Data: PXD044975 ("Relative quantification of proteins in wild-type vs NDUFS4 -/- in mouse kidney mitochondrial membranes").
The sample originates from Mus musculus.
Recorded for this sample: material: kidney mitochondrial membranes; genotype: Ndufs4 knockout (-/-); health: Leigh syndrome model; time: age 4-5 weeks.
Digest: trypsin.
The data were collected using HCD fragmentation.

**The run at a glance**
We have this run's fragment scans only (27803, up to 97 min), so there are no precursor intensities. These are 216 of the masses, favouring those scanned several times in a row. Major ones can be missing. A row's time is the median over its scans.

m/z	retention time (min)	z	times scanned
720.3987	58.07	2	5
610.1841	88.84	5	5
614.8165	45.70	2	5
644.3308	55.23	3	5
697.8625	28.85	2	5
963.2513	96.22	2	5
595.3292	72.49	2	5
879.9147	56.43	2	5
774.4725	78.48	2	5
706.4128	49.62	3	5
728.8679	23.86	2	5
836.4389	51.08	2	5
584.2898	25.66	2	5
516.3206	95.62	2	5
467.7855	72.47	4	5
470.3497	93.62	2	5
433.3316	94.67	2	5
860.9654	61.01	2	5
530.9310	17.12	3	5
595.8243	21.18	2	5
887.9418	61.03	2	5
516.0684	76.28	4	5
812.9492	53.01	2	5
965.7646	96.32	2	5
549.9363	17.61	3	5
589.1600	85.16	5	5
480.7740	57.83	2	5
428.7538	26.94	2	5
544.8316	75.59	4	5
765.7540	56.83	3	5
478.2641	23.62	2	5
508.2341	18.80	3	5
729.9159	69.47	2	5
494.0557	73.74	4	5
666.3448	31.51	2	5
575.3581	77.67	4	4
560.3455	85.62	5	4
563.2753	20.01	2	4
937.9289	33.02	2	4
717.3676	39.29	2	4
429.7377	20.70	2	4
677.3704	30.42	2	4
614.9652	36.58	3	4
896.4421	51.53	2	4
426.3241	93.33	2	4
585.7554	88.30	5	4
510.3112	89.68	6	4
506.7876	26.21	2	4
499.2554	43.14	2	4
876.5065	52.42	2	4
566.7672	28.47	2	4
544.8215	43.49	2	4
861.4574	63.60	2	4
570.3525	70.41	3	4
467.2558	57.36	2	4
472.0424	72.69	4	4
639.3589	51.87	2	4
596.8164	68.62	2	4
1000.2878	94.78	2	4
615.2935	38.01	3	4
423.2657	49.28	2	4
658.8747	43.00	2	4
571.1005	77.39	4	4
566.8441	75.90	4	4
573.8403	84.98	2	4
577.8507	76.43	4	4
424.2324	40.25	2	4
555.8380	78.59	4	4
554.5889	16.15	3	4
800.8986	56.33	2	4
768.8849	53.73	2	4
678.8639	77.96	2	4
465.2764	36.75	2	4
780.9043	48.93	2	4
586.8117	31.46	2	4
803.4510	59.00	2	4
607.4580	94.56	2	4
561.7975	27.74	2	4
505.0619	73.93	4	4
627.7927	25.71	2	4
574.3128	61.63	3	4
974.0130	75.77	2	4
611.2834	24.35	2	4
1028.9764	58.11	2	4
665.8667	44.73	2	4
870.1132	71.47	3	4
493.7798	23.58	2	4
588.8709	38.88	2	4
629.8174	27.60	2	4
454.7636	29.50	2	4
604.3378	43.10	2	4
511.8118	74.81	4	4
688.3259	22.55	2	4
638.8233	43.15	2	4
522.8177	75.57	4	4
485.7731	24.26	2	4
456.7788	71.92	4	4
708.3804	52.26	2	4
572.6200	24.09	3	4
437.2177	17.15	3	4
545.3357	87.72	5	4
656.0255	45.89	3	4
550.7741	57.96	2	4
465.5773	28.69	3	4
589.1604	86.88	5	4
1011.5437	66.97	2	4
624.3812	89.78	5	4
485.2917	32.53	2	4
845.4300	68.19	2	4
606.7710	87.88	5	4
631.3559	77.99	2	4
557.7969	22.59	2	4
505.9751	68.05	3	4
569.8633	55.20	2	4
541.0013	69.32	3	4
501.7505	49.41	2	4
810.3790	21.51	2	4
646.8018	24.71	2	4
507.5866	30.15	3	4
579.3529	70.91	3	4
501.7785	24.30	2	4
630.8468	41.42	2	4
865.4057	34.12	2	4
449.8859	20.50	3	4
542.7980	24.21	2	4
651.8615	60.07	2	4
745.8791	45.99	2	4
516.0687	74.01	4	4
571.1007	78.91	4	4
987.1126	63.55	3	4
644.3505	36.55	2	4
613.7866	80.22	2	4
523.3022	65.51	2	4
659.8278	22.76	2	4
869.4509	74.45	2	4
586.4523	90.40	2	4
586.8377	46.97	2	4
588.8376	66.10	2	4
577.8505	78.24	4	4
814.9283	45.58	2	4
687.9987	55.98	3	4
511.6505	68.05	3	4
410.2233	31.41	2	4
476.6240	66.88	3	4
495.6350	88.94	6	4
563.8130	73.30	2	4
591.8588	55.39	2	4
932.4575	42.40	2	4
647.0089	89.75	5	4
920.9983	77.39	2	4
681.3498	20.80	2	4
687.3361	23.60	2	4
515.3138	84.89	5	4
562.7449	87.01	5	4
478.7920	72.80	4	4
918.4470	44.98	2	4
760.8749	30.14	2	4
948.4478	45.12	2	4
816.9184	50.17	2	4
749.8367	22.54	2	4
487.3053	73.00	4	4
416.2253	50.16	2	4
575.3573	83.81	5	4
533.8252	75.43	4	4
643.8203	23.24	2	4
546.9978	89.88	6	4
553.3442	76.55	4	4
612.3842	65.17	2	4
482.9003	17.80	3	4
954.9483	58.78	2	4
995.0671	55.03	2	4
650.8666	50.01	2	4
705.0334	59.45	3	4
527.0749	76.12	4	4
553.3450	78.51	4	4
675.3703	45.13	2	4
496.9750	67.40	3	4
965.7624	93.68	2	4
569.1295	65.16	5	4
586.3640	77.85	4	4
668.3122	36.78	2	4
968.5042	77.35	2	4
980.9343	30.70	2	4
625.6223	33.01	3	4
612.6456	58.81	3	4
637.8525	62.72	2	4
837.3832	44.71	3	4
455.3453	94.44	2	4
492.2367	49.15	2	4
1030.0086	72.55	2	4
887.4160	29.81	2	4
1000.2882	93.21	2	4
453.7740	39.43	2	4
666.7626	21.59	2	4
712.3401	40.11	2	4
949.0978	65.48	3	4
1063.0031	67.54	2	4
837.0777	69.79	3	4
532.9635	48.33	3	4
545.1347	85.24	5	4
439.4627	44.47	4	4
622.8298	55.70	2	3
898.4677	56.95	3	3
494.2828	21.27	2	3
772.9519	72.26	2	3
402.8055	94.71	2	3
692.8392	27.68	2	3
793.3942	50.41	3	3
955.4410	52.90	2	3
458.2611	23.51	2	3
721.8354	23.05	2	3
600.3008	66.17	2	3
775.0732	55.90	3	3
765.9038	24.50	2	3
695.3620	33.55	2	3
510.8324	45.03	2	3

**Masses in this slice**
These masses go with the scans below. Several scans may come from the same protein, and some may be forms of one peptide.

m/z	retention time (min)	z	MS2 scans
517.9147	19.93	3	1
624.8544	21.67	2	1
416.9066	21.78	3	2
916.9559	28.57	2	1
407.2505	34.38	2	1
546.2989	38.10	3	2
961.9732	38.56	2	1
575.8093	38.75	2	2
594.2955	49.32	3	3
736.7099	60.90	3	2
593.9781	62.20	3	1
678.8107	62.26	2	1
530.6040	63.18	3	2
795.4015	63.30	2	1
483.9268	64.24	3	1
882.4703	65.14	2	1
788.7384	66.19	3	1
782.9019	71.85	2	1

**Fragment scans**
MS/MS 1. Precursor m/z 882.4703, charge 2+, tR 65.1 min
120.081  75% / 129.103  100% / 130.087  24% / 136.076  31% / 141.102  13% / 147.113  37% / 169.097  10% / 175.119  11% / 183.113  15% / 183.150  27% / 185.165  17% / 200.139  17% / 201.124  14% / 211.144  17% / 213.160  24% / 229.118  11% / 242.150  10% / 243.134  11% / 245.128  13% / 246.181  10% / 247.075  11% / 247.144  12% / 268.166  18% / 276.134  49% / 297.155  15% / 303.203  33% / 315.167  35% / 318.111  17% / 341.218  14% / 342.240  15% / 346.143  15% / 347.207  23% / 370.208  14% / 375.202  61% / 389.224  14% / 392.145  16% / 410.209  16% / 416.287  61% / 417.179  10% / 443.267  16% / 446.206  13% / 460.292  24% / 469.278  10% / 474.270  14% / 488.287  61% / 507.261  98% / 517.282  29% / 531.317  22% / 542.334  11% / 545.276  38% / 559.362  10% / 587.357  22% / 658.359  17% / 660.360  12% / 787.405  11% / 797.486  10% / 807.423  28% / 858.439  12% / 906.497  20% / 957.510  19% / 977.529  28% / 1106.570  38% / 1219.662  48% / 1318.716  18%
Peptide matches:
1. KADMVIEAVFEDLGVK (very high, 99%)
Protein: Trifunctional enzyme subunit alpha, mitochondrial (Hadha, Q8BMS1)
Ions assigned:
y1-H2O	129.103
F immonium	120.081
y4	416.287
y11	1219.662
b5	545.276
y10	1106.570
y1	147.113
b3	315.167
y3	303.203
a5	517.282
y7	807.423
y9	977.529
y1-NH3	130.087
internal-VI	213.160
y5	531.317
y8	906.497
b9	957.510
y12	1318.716
b2	200.139
internal-ADM	318.111
b6	658.359
internal-VI-CO	185.165
internal-FED	392.145
internal-DMV	346.143
b3-H2O	297.155
b2-NH3	183.113
internal-DL-CO	201.124
b4	446.206
y6	660.360
b8	858.439
internal-VF	247.144
b7	787.405
internal-IE	243.134
internal-DM	247.075
internal-DL	229.118
internal-ADMV	417.179
y2	246.181

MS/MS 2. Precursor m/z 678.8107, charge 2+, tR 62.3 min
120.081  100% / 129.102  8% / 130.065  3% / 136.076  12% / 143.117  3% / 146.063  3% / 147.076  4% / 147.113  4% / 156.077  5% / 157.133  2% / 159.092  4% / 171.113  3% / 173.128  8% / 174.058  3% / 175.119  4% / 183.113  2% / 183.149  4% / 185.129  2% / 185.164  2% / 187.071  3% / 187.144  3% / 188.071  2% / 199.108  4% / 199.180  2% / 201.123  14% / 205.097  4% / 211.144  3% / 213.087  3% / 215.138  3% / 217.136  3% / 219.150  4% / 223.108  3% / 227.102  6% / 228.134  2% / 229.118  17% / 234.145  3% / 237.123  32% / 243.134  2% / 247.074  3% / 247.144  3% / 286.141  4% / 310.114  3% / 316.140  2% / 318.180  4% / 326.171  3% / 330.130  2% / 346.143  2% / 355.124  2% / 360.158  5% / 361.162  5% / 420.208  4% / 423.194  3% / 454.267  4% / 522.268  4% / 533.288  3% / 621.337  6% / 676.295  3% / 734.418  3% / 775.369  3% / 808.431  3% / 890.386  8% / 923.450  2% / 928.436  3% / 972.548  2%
Peptide matches:
1. FGVEQDVDMVFA (moderate, 65%)
Protein: Isoform M1 of Pyruvate kinase PKM (Pkm, P52480-2) (or a close relative), if the peptide is right
Ions assigned:
F immonium	120.081
y2	237.123
b8	890.386
b2	205.097
y3-H2O	318.180
internal-GVE	286.141
b6	676.295
b7	775.369
internal-VDM	346.143
internal-DVD	330.130

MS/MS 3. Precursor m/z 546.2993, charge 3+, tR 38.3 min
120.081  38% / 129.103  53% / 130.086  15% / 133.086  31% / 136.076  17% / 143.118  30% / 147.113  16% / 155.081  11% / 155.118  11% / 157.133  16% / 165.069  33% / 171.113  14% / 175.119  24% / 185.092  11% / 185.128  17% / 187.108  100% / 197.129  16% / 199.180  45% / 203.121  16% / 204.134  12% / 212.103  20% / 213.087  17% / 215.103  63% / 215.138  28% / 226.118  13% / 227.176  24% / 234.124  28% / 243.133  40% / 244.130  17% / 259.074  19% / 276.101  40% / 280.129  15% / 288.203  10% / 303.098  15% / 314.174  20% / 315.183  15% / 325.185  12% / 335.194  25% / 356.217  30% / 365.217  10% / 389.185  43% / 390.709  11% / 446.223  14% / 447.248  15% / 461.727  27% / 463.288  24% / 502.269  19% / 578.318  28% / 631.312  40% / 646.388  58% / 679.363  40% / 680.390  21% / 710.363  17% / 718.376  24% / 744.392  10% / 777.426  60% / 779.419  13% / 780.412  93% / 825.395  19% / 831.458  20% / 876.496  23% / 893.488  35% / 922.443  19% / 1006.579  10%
Peptide matches:
1. M[Oxidation]QLLEIITTDKTSK (very high, 99%)
Protein: Trifunctional enzyme subunit alpha, mitochondrial (Hadha, Q8BMS1)
Ions assigned:
y7	780.412
y1-H2O	129.103
b3	389.185
b2	276.101
b5	631.312
y6	679.363
y8	893.488
internal-LLE	356.217
y5	578.318
y3	335.194
y4	463.288
b2-CH4SO	212.103
b4	502.269
b2-NH3	259.074
y1	147.113
y1-NH3	130.086
y8^2	447.248
internal-TTDK	446.223
b3-CH4SO	325.185
y7^2	390.709
b6	744.392
y9	1006.579

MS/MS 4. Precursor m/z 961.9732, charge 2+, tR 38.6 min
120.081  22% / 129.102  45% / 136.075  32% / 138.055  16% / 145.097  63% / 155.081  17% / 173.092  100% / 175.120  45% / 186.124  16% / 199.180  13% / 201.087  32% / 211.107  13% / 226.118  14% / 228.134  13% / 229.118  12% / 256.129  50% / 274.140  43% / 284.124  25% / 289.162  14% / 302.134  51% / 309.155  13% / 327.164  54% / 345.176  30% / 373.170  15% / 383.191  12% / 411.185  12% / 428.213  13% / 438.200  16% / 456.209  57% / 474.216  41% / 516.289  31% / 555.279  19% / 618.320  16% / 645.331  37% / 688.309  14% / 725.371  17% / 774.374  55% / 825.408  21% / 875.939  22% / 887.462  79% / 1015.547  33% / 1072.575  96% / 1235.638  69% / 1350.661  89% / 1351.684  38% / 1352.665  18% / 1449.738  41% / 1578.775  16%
Peptide matches:
1. TATAEVDYGKLEENLNR (very high, 99%)
Protein: 4-hydroxy-2-oxoglutarate aldolase, mitochondrial (Hoga1, Q9DCU9)
Ions assigned:
b2	173.092
y9	1072.575
y11	1350.661
y7	887.462
y10	1235.638
a2	145.097
b5-H2O	456.209
y6	774.374
b4-H2O	327.164
internal-TAE	302.134
b3-H2O	256.129
y1	175.120
b3	274.140
y12	1449.738
b5	474.216
y5	645.331
y8	1015.547
internal-AE	201.087
Y immonium	136.075
y4	516.289
b4	345.176
internal-TAE-H2O	284.124
y15^2	875.939
y14^2	825.408
b6-H2O	555.279
b2-H2O	155.081
y12^2	725.371
y13	1578.775
y10^2	618.320
internal-GK	186.124
internal-ATAE	373.170
y2	289.162
b7	688.309
internal-NL	228.134
internal-EV-H2O	211.107
internal-EV	229.118

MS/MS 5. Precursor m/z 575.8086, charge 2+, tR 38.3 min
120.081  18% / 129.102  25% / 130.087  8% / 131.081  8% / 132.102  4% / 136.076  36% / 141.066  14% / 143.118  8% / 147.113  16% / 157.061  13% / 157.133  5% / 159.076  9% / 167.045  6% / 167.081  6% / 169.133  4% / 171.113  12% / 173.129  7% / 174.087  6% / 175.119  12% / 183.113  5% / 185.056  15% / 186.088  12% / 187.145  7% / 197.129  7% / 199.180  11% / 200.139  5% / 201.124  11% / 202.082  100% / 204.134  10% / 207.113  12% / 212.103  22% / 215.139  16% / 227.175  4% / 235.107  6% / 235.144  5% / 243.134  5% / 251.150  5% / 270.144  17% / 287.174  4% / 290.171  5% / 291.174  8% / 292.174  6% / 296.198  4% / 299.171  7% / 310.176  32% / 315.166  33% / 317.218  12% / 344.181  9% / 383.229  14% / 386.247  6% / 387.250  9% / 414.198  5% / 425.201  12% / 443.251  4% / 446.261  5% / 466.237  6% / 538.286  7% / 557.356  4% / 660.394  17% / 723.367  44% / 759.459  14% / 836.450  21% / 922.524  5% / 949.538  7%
Peptide matches:
1. SNLIGQLDYK (very high, 99%)
Protein: Trifunctional enzyme subunit alpha, mitochondrial (Hadha, Q8BMS1)
Ions assigned:
b2	202.082
y6	723.367
Y immonium	136.076
b3	315.166
y2	310.176
y1-H2O	129.102
y7	836.450
y1	147.113
b2-NH3	185.056
internal-IG	171.113
internal-GQ	186.088
y3	425.201
internal-LI-CO	199.180
internal-IG-CO	143.118
y1-NH3	130.087
internal-IGQ	299.171
y4	538.286
y8	949.538
a2	174.087
internal-GQLD	414.198
internal-LI	227.175
a3	287.174

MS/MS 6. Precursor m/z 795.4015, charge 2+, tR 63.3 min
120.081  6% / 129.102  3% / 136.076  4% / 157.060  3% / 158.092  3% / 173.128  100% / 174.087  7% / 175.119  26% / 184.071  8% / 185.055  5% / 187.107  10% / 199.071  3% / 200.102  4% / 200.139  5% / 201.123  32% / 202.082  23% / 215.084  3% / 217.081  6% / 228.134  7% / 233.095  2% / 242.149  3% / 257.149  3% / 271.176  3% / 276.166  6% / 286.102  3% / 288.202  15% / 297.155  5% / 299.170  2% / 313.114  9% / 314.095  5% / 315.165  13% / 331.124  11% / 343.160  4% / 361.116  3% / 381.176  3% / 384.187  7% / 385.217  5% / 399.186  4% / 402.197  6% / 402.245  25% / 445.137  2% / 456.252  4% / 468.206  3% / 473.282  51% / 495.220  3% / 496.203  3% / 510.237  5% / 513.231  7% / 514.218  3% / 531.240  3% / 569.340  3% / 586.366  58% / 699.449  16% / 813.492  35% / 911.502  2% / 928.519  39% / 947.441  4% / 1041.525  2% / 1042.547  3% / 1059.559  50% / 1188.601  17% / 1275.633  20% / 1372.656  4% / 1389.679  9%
Peptide matches:
1. SLNSEMDNILANLR (very high, 99%)
Protein: Trifunctional enzyme subunit alpha, mitochondrial (Hadha, Q8BMS1)
Ions assigned:
a2	173.128
y5	586.366
y4	473.282
y9	1059.559
y8	928.519
y7	813.492
b2	201.123
y1	175.119
y3	402.245
internal-NS	202.082
y11	1275.633
y10	1188.601
y6	699.449
y2	288.202
b3	315.165
internal-NSE	331.124
y12	1389.679
internal-NSE-H2O	313.114
internal-NS-H2O	184.071
internal-NS-CO	174.087
internal-LN	228.134
b4-H2O	384.187
b5-H2O	513.231
internal-SE	217.081
b4	402.197
b3-H2O	297.155
internal-LN-CO	200.139
y3-NH3	385.217
internal-DNI	343.160
y12-NH3	1372.656
y4-NH3	456.252
y5-NH3	569.340
internal-SE-H2O	199.071
internal-MDN	361.116
y2-NH3	271.176
b5-NH3	514.218
b5	531.240
y1-NH3	158.092
internal-LAN	299.170

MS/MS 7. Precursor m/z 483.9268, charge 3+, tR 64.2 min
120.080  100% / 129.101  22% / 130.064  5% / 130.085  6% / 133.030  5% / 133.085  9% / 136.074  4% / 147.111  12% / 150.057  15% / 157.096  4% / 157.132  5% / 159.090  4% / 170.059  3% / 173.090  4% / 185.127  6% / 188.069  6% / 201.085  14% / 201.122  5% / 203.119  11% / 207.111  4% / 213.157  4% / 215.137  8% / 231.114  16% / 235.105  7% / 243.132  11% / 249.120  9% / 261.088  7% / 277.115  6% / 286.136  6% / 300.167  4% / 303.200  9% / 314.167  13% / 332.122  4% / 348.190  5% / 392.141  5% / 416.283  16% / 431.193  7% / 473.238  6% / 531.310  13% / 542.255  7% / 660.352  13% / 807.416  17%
Compared with scan 1, this peptide measures about 314.17 Da lighter. Recurring here: scan 1's y1, y3, y4, y5, y6 and y7. Shifted by that mass: that scan's b5 to 231.114 (b2 here), b7 to 473.238 (b4 here).
Peptide matches:
1. MVIEAVFEDLGVK (very high, 99%)
Protein: Trifunctional enzyme subunit alpha, mitochondrial (Hadha, Q8BMS1)
Ions assigned:
F immonium	120.080
y1-H2O	129.101
y7	807.416
b2	231.114
y4	416.283
internal-EA	201.085
y6	660.352
y5	531.310
internal-IEA	314.167
y1	147.111
internal-IE	243.132
a2	203.119
y3	303.200
internal-FE-CO	249.120
internal-IE-CO	215.137
internal-FE	277.115
y1-NH3	130.085
internal-DLG	286.136
b4	473.238
internal-FED	392.141
internal-VI	213.157
internal-GV	157.096
internal-EA-CO	173.090

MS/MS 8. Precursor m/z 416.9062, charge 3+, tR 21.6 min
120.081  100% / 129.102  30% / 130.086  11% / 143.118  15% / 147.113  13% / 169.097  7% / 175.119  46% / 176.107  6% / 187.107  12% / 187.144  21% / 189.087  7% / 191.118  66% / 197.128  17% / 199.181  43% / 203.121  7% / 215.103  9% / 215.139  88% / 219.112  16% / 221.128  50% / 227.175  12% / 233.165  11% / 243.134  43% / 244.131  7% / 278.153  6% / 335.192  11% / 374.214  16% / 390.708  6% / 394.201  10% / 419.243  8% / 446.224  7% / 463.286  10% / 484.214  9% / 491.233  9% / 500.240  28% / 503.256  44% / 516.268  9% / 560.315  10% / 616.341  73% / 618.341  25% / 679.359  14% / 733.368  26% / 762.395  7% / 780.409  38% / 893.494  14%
Compared with scan 3, this peptide measures about 388.18 Da lighter. Shared peaks include that scan's y1, y3, y4, y6, y7, y7^2 and y8. Shifted by that mass: that scan's b5 to 243.134 (b2 here).
Peptide matches:
1. LEIITTDKTSK (very high, 99%)
Protein: Trifunctional enzyme subunit alpha, mitochondrial (Hadha, Q8BMS1)
Ions assigned:
a2	215.139
b2	243.134
y7	780.409
y1-H2O	129.102
y6	679.359
y8	893.494
y1	147.113
y1-NH3	130.086
y3	335.192
y4	463.286
y7-H2O	762.395
internal-TTDK	446.224
y7^2	390.708

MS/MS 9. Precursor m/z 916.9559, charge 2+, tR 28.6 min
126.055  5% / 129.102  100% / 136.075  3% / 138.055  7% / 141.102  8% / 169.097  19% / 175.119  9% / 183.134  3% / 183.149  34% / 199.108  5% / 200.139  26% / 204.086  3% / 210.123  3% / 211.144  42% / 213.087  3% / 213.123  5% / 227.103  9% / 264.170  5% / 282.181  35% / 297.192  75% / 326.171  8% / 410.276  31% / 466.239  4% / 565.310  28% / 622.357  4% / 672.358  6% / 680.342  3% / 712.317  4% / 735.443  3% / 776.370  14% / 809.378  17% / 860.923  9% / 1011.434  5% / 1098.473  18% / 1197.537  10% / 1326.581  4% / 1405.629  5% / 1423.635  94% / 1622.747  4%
Peptide matches:
1. LPAKPEVSSDEDVQYR (very high, 99%)
Protein: Trifunctional enzyme subunit alpha, mitochondrial (Hadha, Q8BMS1)
Ions assigned:
y12	1423.635
internal-PAK	297.192
b2	211.144
b3	282.181
a2	183.149
b4	410.276
y4	565.310
internal-AK	200.139
internal-PA	169.097
y9	1098.473
y6	809.378
y13^2	776.370
y10	1197.537
internal-PE	227.103
y1	175.119
internal-PA-CO	141.102
internal-PEV	326.171
y12-H2O	1405.629
internal-PE-CO	199.108
b3-H2O	264.170
y8	1011.434
internal-PAKPEV	622.357
y3	466.239
y11	1326.581
y14	1622.747
y12^2	712.317
b7	735.443
y5	680.342
Y immonium	136.075

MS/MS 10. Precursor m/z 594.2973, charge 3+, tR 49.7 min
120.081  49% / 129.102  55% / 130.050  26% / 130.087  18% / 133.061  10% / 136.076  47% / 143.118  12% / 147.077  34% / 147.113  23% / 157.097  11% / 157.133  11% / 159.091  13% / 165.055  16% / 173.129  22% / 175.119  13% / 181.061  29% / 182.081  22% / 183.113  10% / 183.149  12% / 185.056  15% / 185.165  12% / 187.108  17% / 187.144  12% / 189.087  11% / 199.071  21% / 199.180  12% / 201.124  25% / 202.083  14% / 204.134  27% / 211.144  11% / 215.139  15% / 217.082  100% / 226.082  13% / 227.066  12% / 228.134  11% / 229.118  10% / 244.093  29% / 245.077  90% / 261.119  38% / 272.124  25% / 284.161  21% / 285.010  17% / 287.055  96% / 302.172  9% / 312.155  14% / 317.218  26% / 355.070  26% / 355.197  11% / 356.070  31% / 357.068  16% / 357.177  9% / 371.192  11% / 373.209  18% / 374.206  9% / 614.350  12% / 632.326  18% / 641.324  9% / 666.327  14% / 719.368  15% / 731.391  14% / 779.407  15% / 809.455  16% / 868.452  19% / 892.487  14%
Peptide matches:
1. DEVGVDVAQHVAEDLGK (very high, 99%)
Protein: Trifunctional enzyme subunit alpha, mitochondrial (Hadha, Q8BMS1)
Ions assigned:
a2	217.082
b2	245.077
y1-H2O	129.102
y2	204.134
y3	317.218
internal-GVD	272.124
y1	147.113
y8	868.452
y1-NH3	130.087
y6	632.326
y2-NH3	187.108
y14^2	719.368
y7	731.391
b2-H2O	227.066
internal-VGVD	371.192
y12^2	641.324

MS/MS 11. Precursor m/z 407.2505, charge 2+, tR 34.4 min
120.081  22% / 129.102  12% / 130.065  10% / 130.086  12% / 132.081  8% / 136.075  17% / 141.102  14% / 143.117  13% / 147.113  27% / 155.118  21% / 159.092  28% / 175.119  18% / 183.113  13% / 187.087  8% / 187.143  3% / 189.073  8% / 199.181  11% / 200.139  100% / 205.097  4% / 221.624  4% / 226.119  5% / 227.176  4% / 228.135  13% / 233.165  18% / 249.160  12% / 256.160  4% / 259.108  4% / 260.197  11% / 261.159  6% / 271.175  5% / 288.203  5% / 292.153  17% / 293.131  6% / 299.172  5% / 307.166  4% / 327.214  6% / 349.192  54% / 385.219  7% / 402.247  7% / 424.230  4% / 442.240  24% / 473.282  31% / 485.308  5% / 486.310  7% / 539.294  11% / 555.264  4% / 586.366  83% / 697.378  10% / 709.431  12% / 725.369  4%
Relative to scan 6, this peptide measures about 776.30 Da lighter. The peaks in common include that scan's y1, y2, y3, y4 and y5.
Peptide matches:
1. NILANLR (very high, 99%)
Protein: Trifunctional enzyme subunit alpha, mitochondrial (Hadha, Q8BMS1)
Ions assigned:
a2	200.139
y5	586.366
y4	473.282
y1	175.119
b2	228.135
y3-NH3	385.219
y3	402.247
y2-NH3	271.175
y2	288.203
internal-LAN	299.172

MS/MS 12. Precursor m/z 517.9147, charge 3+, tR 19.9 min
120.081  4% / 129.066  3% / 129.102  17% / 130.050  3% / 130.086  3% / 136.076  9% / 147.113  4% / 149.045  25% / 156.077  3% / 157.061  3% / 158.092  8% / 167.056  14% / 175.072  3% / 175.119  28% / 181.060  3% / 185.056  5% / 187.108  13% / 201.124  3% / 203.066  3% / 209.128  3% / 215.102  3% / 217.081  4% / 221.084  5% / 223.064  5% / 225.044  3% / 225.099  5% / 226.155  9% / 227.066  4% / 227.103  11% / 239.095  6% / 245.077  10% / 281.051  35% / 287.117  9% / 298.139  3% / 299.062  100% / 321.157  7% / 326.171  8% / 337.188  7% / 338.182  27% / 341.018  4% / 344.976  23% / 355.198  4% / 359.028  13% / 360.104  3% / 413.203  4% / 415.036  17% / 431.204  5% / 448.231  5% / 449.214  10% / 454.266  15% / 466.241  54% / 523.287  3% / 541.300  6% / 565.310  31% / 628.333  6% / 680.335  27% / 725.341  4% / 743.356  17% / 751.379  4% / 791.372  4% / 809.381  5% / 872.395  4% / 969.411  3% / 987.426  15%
Compared with scan 9, the neutral mass is about 281.17 Da lighter. Shared peaks include scan 9's y1, y3, y4, y5 and y6. Shifted by that mass: that scan's b7 to 454.266 (b4 here).
Peptide matches:
1. KPEVSSDEDVQYR (very high, 99%)
Protein: Trifunctional enzyme subunit alpha, mitochondrial (Hadha, Q8BMS1)
Ions assigned:
y3	466.241
y4	565.310
y1	175.119
y2	338.182
y5	680.335
b7	743.356
b9	987.426
b4	454.266
internal-VS	187.108
internal-PE	227.103
internal-DE	245.077
y3-NH3	449.214
b2	226.155
Y immonium	136.076
internal-PEV	326.171
y1-NH3	158.092
y2-NH3	321.157
b3-H2O	337.188
b6	628.333
b5	541.300
y6	809.381
y3-H2O	448.231
internal-SD-H2O	185.056
y6-H2O	791.372
b3	355.198
b8	872.395
internal-DE-H2O	227.066
internal-PEVS	413.203
b7-H2O	725.341
internal-DE-CO	217.081
internal-SD	203.066
internal-SS-H2O	157.061
b2-NH3	209.128
b5-H2O	523.287
internal-DV	215.102
b9-H2O	969.411
internal-DED	360.104
internal-SS	175.072

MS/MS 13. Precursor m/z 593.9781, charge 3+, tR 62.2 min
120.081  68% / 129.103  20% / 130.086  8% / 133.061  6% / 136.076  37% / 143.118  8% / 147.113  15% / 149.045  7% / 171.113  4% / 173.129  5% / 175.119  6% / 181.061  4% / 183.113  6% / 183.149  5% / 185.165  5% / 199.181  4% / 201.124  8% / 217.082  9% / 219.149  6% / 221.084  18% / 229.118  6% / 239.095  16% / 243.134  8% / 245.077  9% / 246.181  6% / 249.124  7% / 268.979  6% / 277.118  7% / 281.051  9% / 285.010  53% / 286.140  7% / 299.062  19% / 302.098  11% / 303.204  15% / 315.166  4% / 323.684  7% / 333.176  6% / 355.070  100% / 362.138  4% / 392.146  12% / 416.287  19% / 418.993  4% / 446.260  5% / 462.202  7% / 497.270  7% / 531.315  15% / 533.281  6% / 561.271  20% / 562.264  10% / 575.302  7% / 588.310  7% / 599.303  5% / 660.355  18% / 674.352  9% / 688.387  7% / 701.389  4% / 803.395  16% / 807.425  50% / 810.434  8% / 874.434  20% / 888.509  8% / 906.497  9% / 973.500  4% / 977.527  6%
Against scan 1, this peptide measures about 15.99 Da heavier. Shared peaks include that scan's y2, y3, y4, y5, y6, y7, y8 and y9. Shifted by that mass: that scan's b4 to 462.202, b5 to 561.271, b6 to 674.352, b7 to 803.395, b8 to 874.434.
Peptide matches:
1. KADM[Oxidation]VIEAVFEDLGVK (very high, 99%)
Protein: Trifunctional enzyme subunit alpha, mitochondrial (Hadha, Q8BMS1)
Ions assigned:
F immonium	120.081
y7	807.425
y1-H2O	129.103
b8	874.434
b5	561.271
y4	416.287
y6	660.355
b7	803.395
y1	147.113
y5	531.315
y3	303.204
internal-FED	392.146
b6	674.352
y8	906.497
b8-CH4SO	810.434
y1-NH3	130.086
b4	462.202
internal-DLG	286.140
b5-CH4SO	497.270
b2-NH3	183.113
y2	246.181
y9	977.527
internal-DM[Oxidation]V	362.138
b9	973.500
b3	315.166

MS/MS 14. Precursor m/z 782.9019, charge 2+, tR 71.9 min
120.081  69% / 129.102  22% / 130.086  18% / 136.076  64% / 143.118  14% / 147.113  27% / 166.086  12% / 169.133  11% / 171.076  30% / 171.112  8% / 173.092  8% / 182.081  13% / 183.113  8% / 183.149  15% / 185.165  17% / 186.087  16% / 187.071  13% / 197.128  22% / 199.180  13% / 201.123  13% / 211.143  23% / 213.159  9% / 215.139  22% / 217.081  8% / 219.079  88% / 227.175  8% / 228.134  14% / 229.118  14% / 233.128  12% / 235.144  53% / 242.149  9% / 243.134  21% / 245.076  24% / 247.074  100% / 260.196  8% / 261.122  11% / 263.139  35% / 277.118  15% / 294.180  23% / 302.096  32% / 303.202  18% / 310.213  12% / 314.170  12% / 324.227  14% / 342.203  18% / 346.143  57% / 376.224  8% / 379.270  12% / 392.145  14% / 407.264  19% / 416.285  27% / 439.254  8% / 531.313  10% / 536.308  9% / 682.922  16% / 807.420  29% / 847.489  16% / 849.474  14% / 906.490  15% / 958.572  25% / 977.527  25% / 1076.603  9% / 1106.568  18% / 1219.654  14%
Compared with scan 7, this peptide measures about 115.03 Da heavier. The peaks in common include scan 7's y1, y3, y4, y5 and y7. Moved by the same mass: scan 7's b2 to 346.143 (b3 here).
Peptide matches:
1. DMVIEAVFEDLGVK (very high, 99%)
Protein: Trifunctional enzyme subunit alpha, mitochondrial (Hadha, Q8BMS1)
Ions assigned:
b2	247.074
a2	219.079
F immonium	120.081
b3	346.143
y7	807.420
y4	416.285
y1	147.113
y9	977.527
y1-H2O	129.102
y10	1106.568
y3	303.202
y1-NH3	130.086
internal-VIE	342.203
y8	906.490
internal-FED	392.145
y11	1219.654
internal-IEA	314.170
y5	531.313

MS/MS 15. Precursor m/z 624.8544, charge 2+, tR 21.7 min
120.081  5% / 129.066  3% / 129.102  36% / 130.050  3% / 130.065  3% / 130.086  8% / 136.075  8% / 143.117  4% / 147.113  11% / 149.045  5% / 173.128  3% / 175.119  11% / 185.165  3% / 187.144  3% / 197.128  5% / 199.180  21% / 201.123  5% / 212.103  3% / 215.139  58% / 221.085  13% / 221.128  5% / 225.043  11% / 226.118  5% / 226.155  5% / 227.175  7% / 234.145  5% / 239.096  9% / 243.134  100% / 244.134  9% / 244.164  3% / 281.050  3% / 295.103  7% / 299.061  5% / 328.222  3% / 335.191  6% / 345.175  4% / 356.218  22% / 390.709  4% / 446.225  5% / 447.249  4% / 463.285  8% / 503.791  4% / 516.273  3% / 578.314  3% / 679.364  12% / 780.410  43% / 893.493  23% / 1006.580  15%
The same neutral mass as scan 8, at another charge and at about the same time. The peaks in common include that scan's b2, y1, y3, y4, y6, y7, y7^2 and y8.
Peptide matches:
1. LEIITTDKTSK (very high, 99%)
Protein: Trifunctional enzyme subunit alpha, mitochondrial (Hadha, Q8BMS1)
Ions assigned:
b2	243.134
a2	215.139
y7	780.410
y1-H2O	129.102
y8	893.493
b3	356.218
internal-II-CO	199.180
y9	1006.580
y6	679.364
y1	147.113
y4	463.285
y1-NH3	130.086
internal-II	227.175
y3	335.191
internal-TTDK	446.225
y2	234.145
y9^2	503.791
y7^2	390.709
y8^2	447.249
internal-TDK	345.175
a3	328.222
y5	578.314

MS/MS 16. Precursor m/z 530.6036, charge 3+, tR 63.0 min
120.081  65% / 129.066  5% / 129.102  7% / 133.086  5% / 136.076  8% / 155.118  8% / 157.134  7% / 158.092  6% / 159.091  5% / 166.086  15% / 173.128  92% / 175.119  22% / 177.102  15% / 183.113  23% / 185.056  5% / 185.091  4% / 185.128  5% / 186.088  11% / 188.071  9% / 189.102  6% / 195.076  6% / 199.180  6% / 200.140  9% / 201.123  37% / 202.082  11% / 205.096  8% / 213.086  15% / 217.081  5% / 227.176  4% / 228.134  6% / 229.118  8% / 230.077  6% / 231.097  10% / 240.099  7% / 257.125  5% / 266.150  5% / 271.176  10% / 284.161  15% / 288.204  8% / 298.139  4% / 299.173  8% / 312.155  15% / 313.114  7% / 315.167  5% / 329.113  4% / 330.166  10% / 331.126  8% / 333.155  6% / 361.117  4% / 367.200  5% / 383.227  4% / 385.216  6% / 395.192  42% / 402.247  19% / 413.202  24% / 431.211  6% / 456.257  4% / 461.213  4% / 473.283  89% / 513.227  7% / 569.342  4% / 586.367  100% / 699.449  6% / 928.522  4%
The same neutral mass as scan 6, in a different charge state and at about the same time. Recurring here: that scan's b3, y1, y2, y3, y4, y5, y6 and y8.
Peptide matches:
1. SLNSEMDNILANLR (very high, 99%)
Protein: Trifunctional enzyme subunit alpha, mitochondrial (Hadha, Q8BMS1)
Ions assigned:
y5	586.367
a2	173.128
y4	473.283
b2	201.123
b2-H2O	183.113
y1	175.119
y3	402.247
internal-NS	202.082
internal-AN	186.088
y2-NH3	271.176
internal-LN-CO	200.140
internal-NSE	331.126
internal-LAN	299.173
y2	288.204
internal-LA-CO	157.134
b5-H2O	513.227
internal-NSE-H2O	313.114
internal-DN	230.077
internal-LN	228.134
y6	699.449
y1-NH3	158.092
internal-IL-CO	199.180
y3-NH3	385.216
internal-SE	217.081
b3	315.167
internal-LA	185.128
y5-NH3	569.342
y4-NH3	456.257
y8	928.522
internal-IL	227.176
internal-MDN	361.117
b3-NH3	298.139

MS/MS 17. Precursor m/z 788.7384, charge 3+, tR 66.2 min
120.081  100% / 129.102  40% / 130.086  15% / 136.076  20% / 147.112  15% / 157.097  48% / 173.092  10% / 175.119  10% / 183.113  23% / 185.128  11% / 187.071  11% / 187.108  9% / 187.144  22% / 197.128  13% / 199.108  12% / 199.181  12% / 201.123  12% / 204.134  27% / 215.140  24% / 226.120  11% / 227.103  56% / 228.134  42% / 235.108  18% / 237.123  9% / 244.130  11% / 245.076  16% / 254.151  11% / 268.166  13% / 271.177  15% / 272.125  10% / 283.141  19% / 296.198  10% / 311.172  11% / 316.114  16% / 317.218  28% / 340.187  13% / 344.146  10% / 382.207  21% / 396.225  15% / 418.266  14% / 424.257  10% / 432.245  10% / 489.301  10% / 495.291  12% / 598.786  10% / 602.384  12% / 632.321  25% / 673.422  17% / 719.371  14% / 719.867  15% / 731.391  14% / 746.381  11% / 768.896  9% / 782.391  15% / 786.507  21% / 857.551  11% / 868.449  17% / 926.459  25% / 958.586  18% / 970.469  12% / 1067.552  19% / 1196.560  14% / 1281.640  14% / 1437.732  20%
Compared with scan 10, this peptide measures about 583.32 Da heavier. Recurring here: scan 10's y1, y2, y3, y6, y7, y8 and y14^2.
Peptide matches:
1. VGAATLADEVGVDVAQHVAEDLGK (very high, 99%)
Protein: Trifunctional enzyme subunit alpha, mitochondrial (Hadha, Q8BMS1)
Ions assigned:
b2	157.097
b3	228.134
a2	129.102
y3	317.218
y2	204.134
y18^2	926.459
y6	632.321
b5-H2O	382.207
y14	1437.732
y10	1067.552
y8	868.449
internal-ADE	316.114
y1-NH3	130.086
y1	147.112
y14^2 isotope	719.867
y12	1281.640
y14^2	719.371
y7	731.391
b6-H2O	495.291
internal-AAT-H2O	226.120
internal-AAT	244.130
internal-DEV	344.146
y4	432.245
internal-GVD	272.125
y2-NH3	187.108
y15^2	768.896

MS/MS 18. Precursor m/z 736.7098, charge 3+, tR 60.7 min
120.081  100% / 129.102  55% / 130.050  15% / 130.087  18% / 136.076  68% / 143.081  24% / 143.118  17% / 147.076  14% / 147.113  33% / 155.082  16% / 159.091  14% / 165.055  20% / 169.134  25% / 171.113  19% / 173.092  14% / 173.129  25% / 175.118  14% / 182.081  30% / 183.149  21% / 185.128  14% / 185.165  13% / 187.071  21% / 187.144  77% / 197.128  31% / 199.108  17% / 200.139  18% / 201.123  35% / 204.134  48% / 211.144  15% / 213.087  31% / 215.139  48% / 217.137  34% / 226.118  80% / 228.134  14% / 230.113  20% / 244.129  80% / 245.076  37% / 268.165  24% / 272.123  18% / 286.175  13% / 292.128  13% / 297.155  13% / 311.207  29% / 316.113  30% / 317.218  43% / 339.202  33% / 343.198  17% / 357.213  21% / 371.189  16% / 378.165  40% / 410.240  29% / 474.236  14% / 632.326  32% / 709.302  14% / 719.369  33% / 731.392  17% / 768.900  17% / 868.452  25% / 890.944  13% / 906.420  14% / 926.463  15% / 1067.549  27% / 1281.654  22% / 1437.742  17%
Against scan 17, the neutral mass is about 156.09 Da lighter. The peaks in common include that scan's y7, y8, y10, y12, y14, y14^2, y15^2 and y18^2.
Peptide matches:
1. AATLADEVGVDVAQHVAEDLGK (very high, 99%)
Protein: Trifunctional enzyme subunit alpha, mitochondrial (Hadha, Q8BMS1)
Ions assigned:
b3-H2O	226.118
b3	244.129
y1-H2O	129.102
y2	204.134
y3	317.218
y14^2	719.369
b4-H2O	339.202
y1	147.113
y6	632.326
internal-ADE	316.113
b5-H2O	410.240
y10	1067.549
y8	868.452
b2	143.081
internal-ATL-H2O	268.165
y12	1281.654
b4	357.213
internal-GVD	272.123
y1-NH3	130.087
y14	1437.742
y15^2	768.900
y7	731.392
internal-VGVD	371.189
y18^2	926.463
y17^2	890.944
internal-ATL	286.175

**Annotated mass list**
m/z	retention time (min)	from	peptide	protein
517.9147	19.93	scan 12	KPEVSSDEDVQYR	Hadha
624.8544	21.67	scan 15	LEIITTDKTSK	Hadha
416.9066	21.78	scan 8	LEIITTDKTSK	Hadha
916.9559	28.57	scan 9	LPAKPEVSSDEDVQYR	Hadha
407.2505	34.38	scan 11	NILANLR	Hadha
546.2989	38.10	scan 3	M[Oxidation]QLLEIITTDKTSK	Hadha
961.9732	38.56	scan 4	TATAEVDYGKLEENLNR	Hoga1
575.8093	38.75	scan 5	SNLIGQLDYK	Hadha
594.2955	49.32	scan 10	DEVGVDVAQHVAEDLGK	Hadha
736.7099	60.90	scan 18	AATLADEVGVDVAQHVAEDLGK	Hadha
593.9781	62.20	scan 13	KADM[Oxidation]VIEAVFEDLGVK	Hadha
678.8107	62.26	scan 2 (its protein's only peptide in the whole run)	FGVEQDVDMVFA (uncertain)	Pkm (or a close relative), if the peptide is right (rests on one peptide)
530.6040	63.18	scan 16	SLNSEMDNILANLR	Hadha
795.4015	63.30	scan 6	SLNSEMDNILANLR	Hadha
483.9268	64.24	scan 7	MVIEAVFEDLGVK	Hadha
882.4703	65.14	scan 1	KADMVIEAVFEDLGVK	Hadha
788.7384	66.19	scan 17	VGAATLADEVGVDVAQHVAEDLGK	Hadha
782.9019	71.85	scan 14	DMVIEAVFEDLGVK	Hadha

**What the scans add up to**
- Scans 1, 3, 5, 6, 7, 8, 9, 10, 11, 12, 13, 14, 15, 16, 17 and 18: 13 peptides of Trifunctional enzyme subunit alpha, mitochondrial (Hadha, Q8BMS1). These scans cover residues 427-436, 440-455, 506-519, 582-605 and 647-676 of its 763 residues.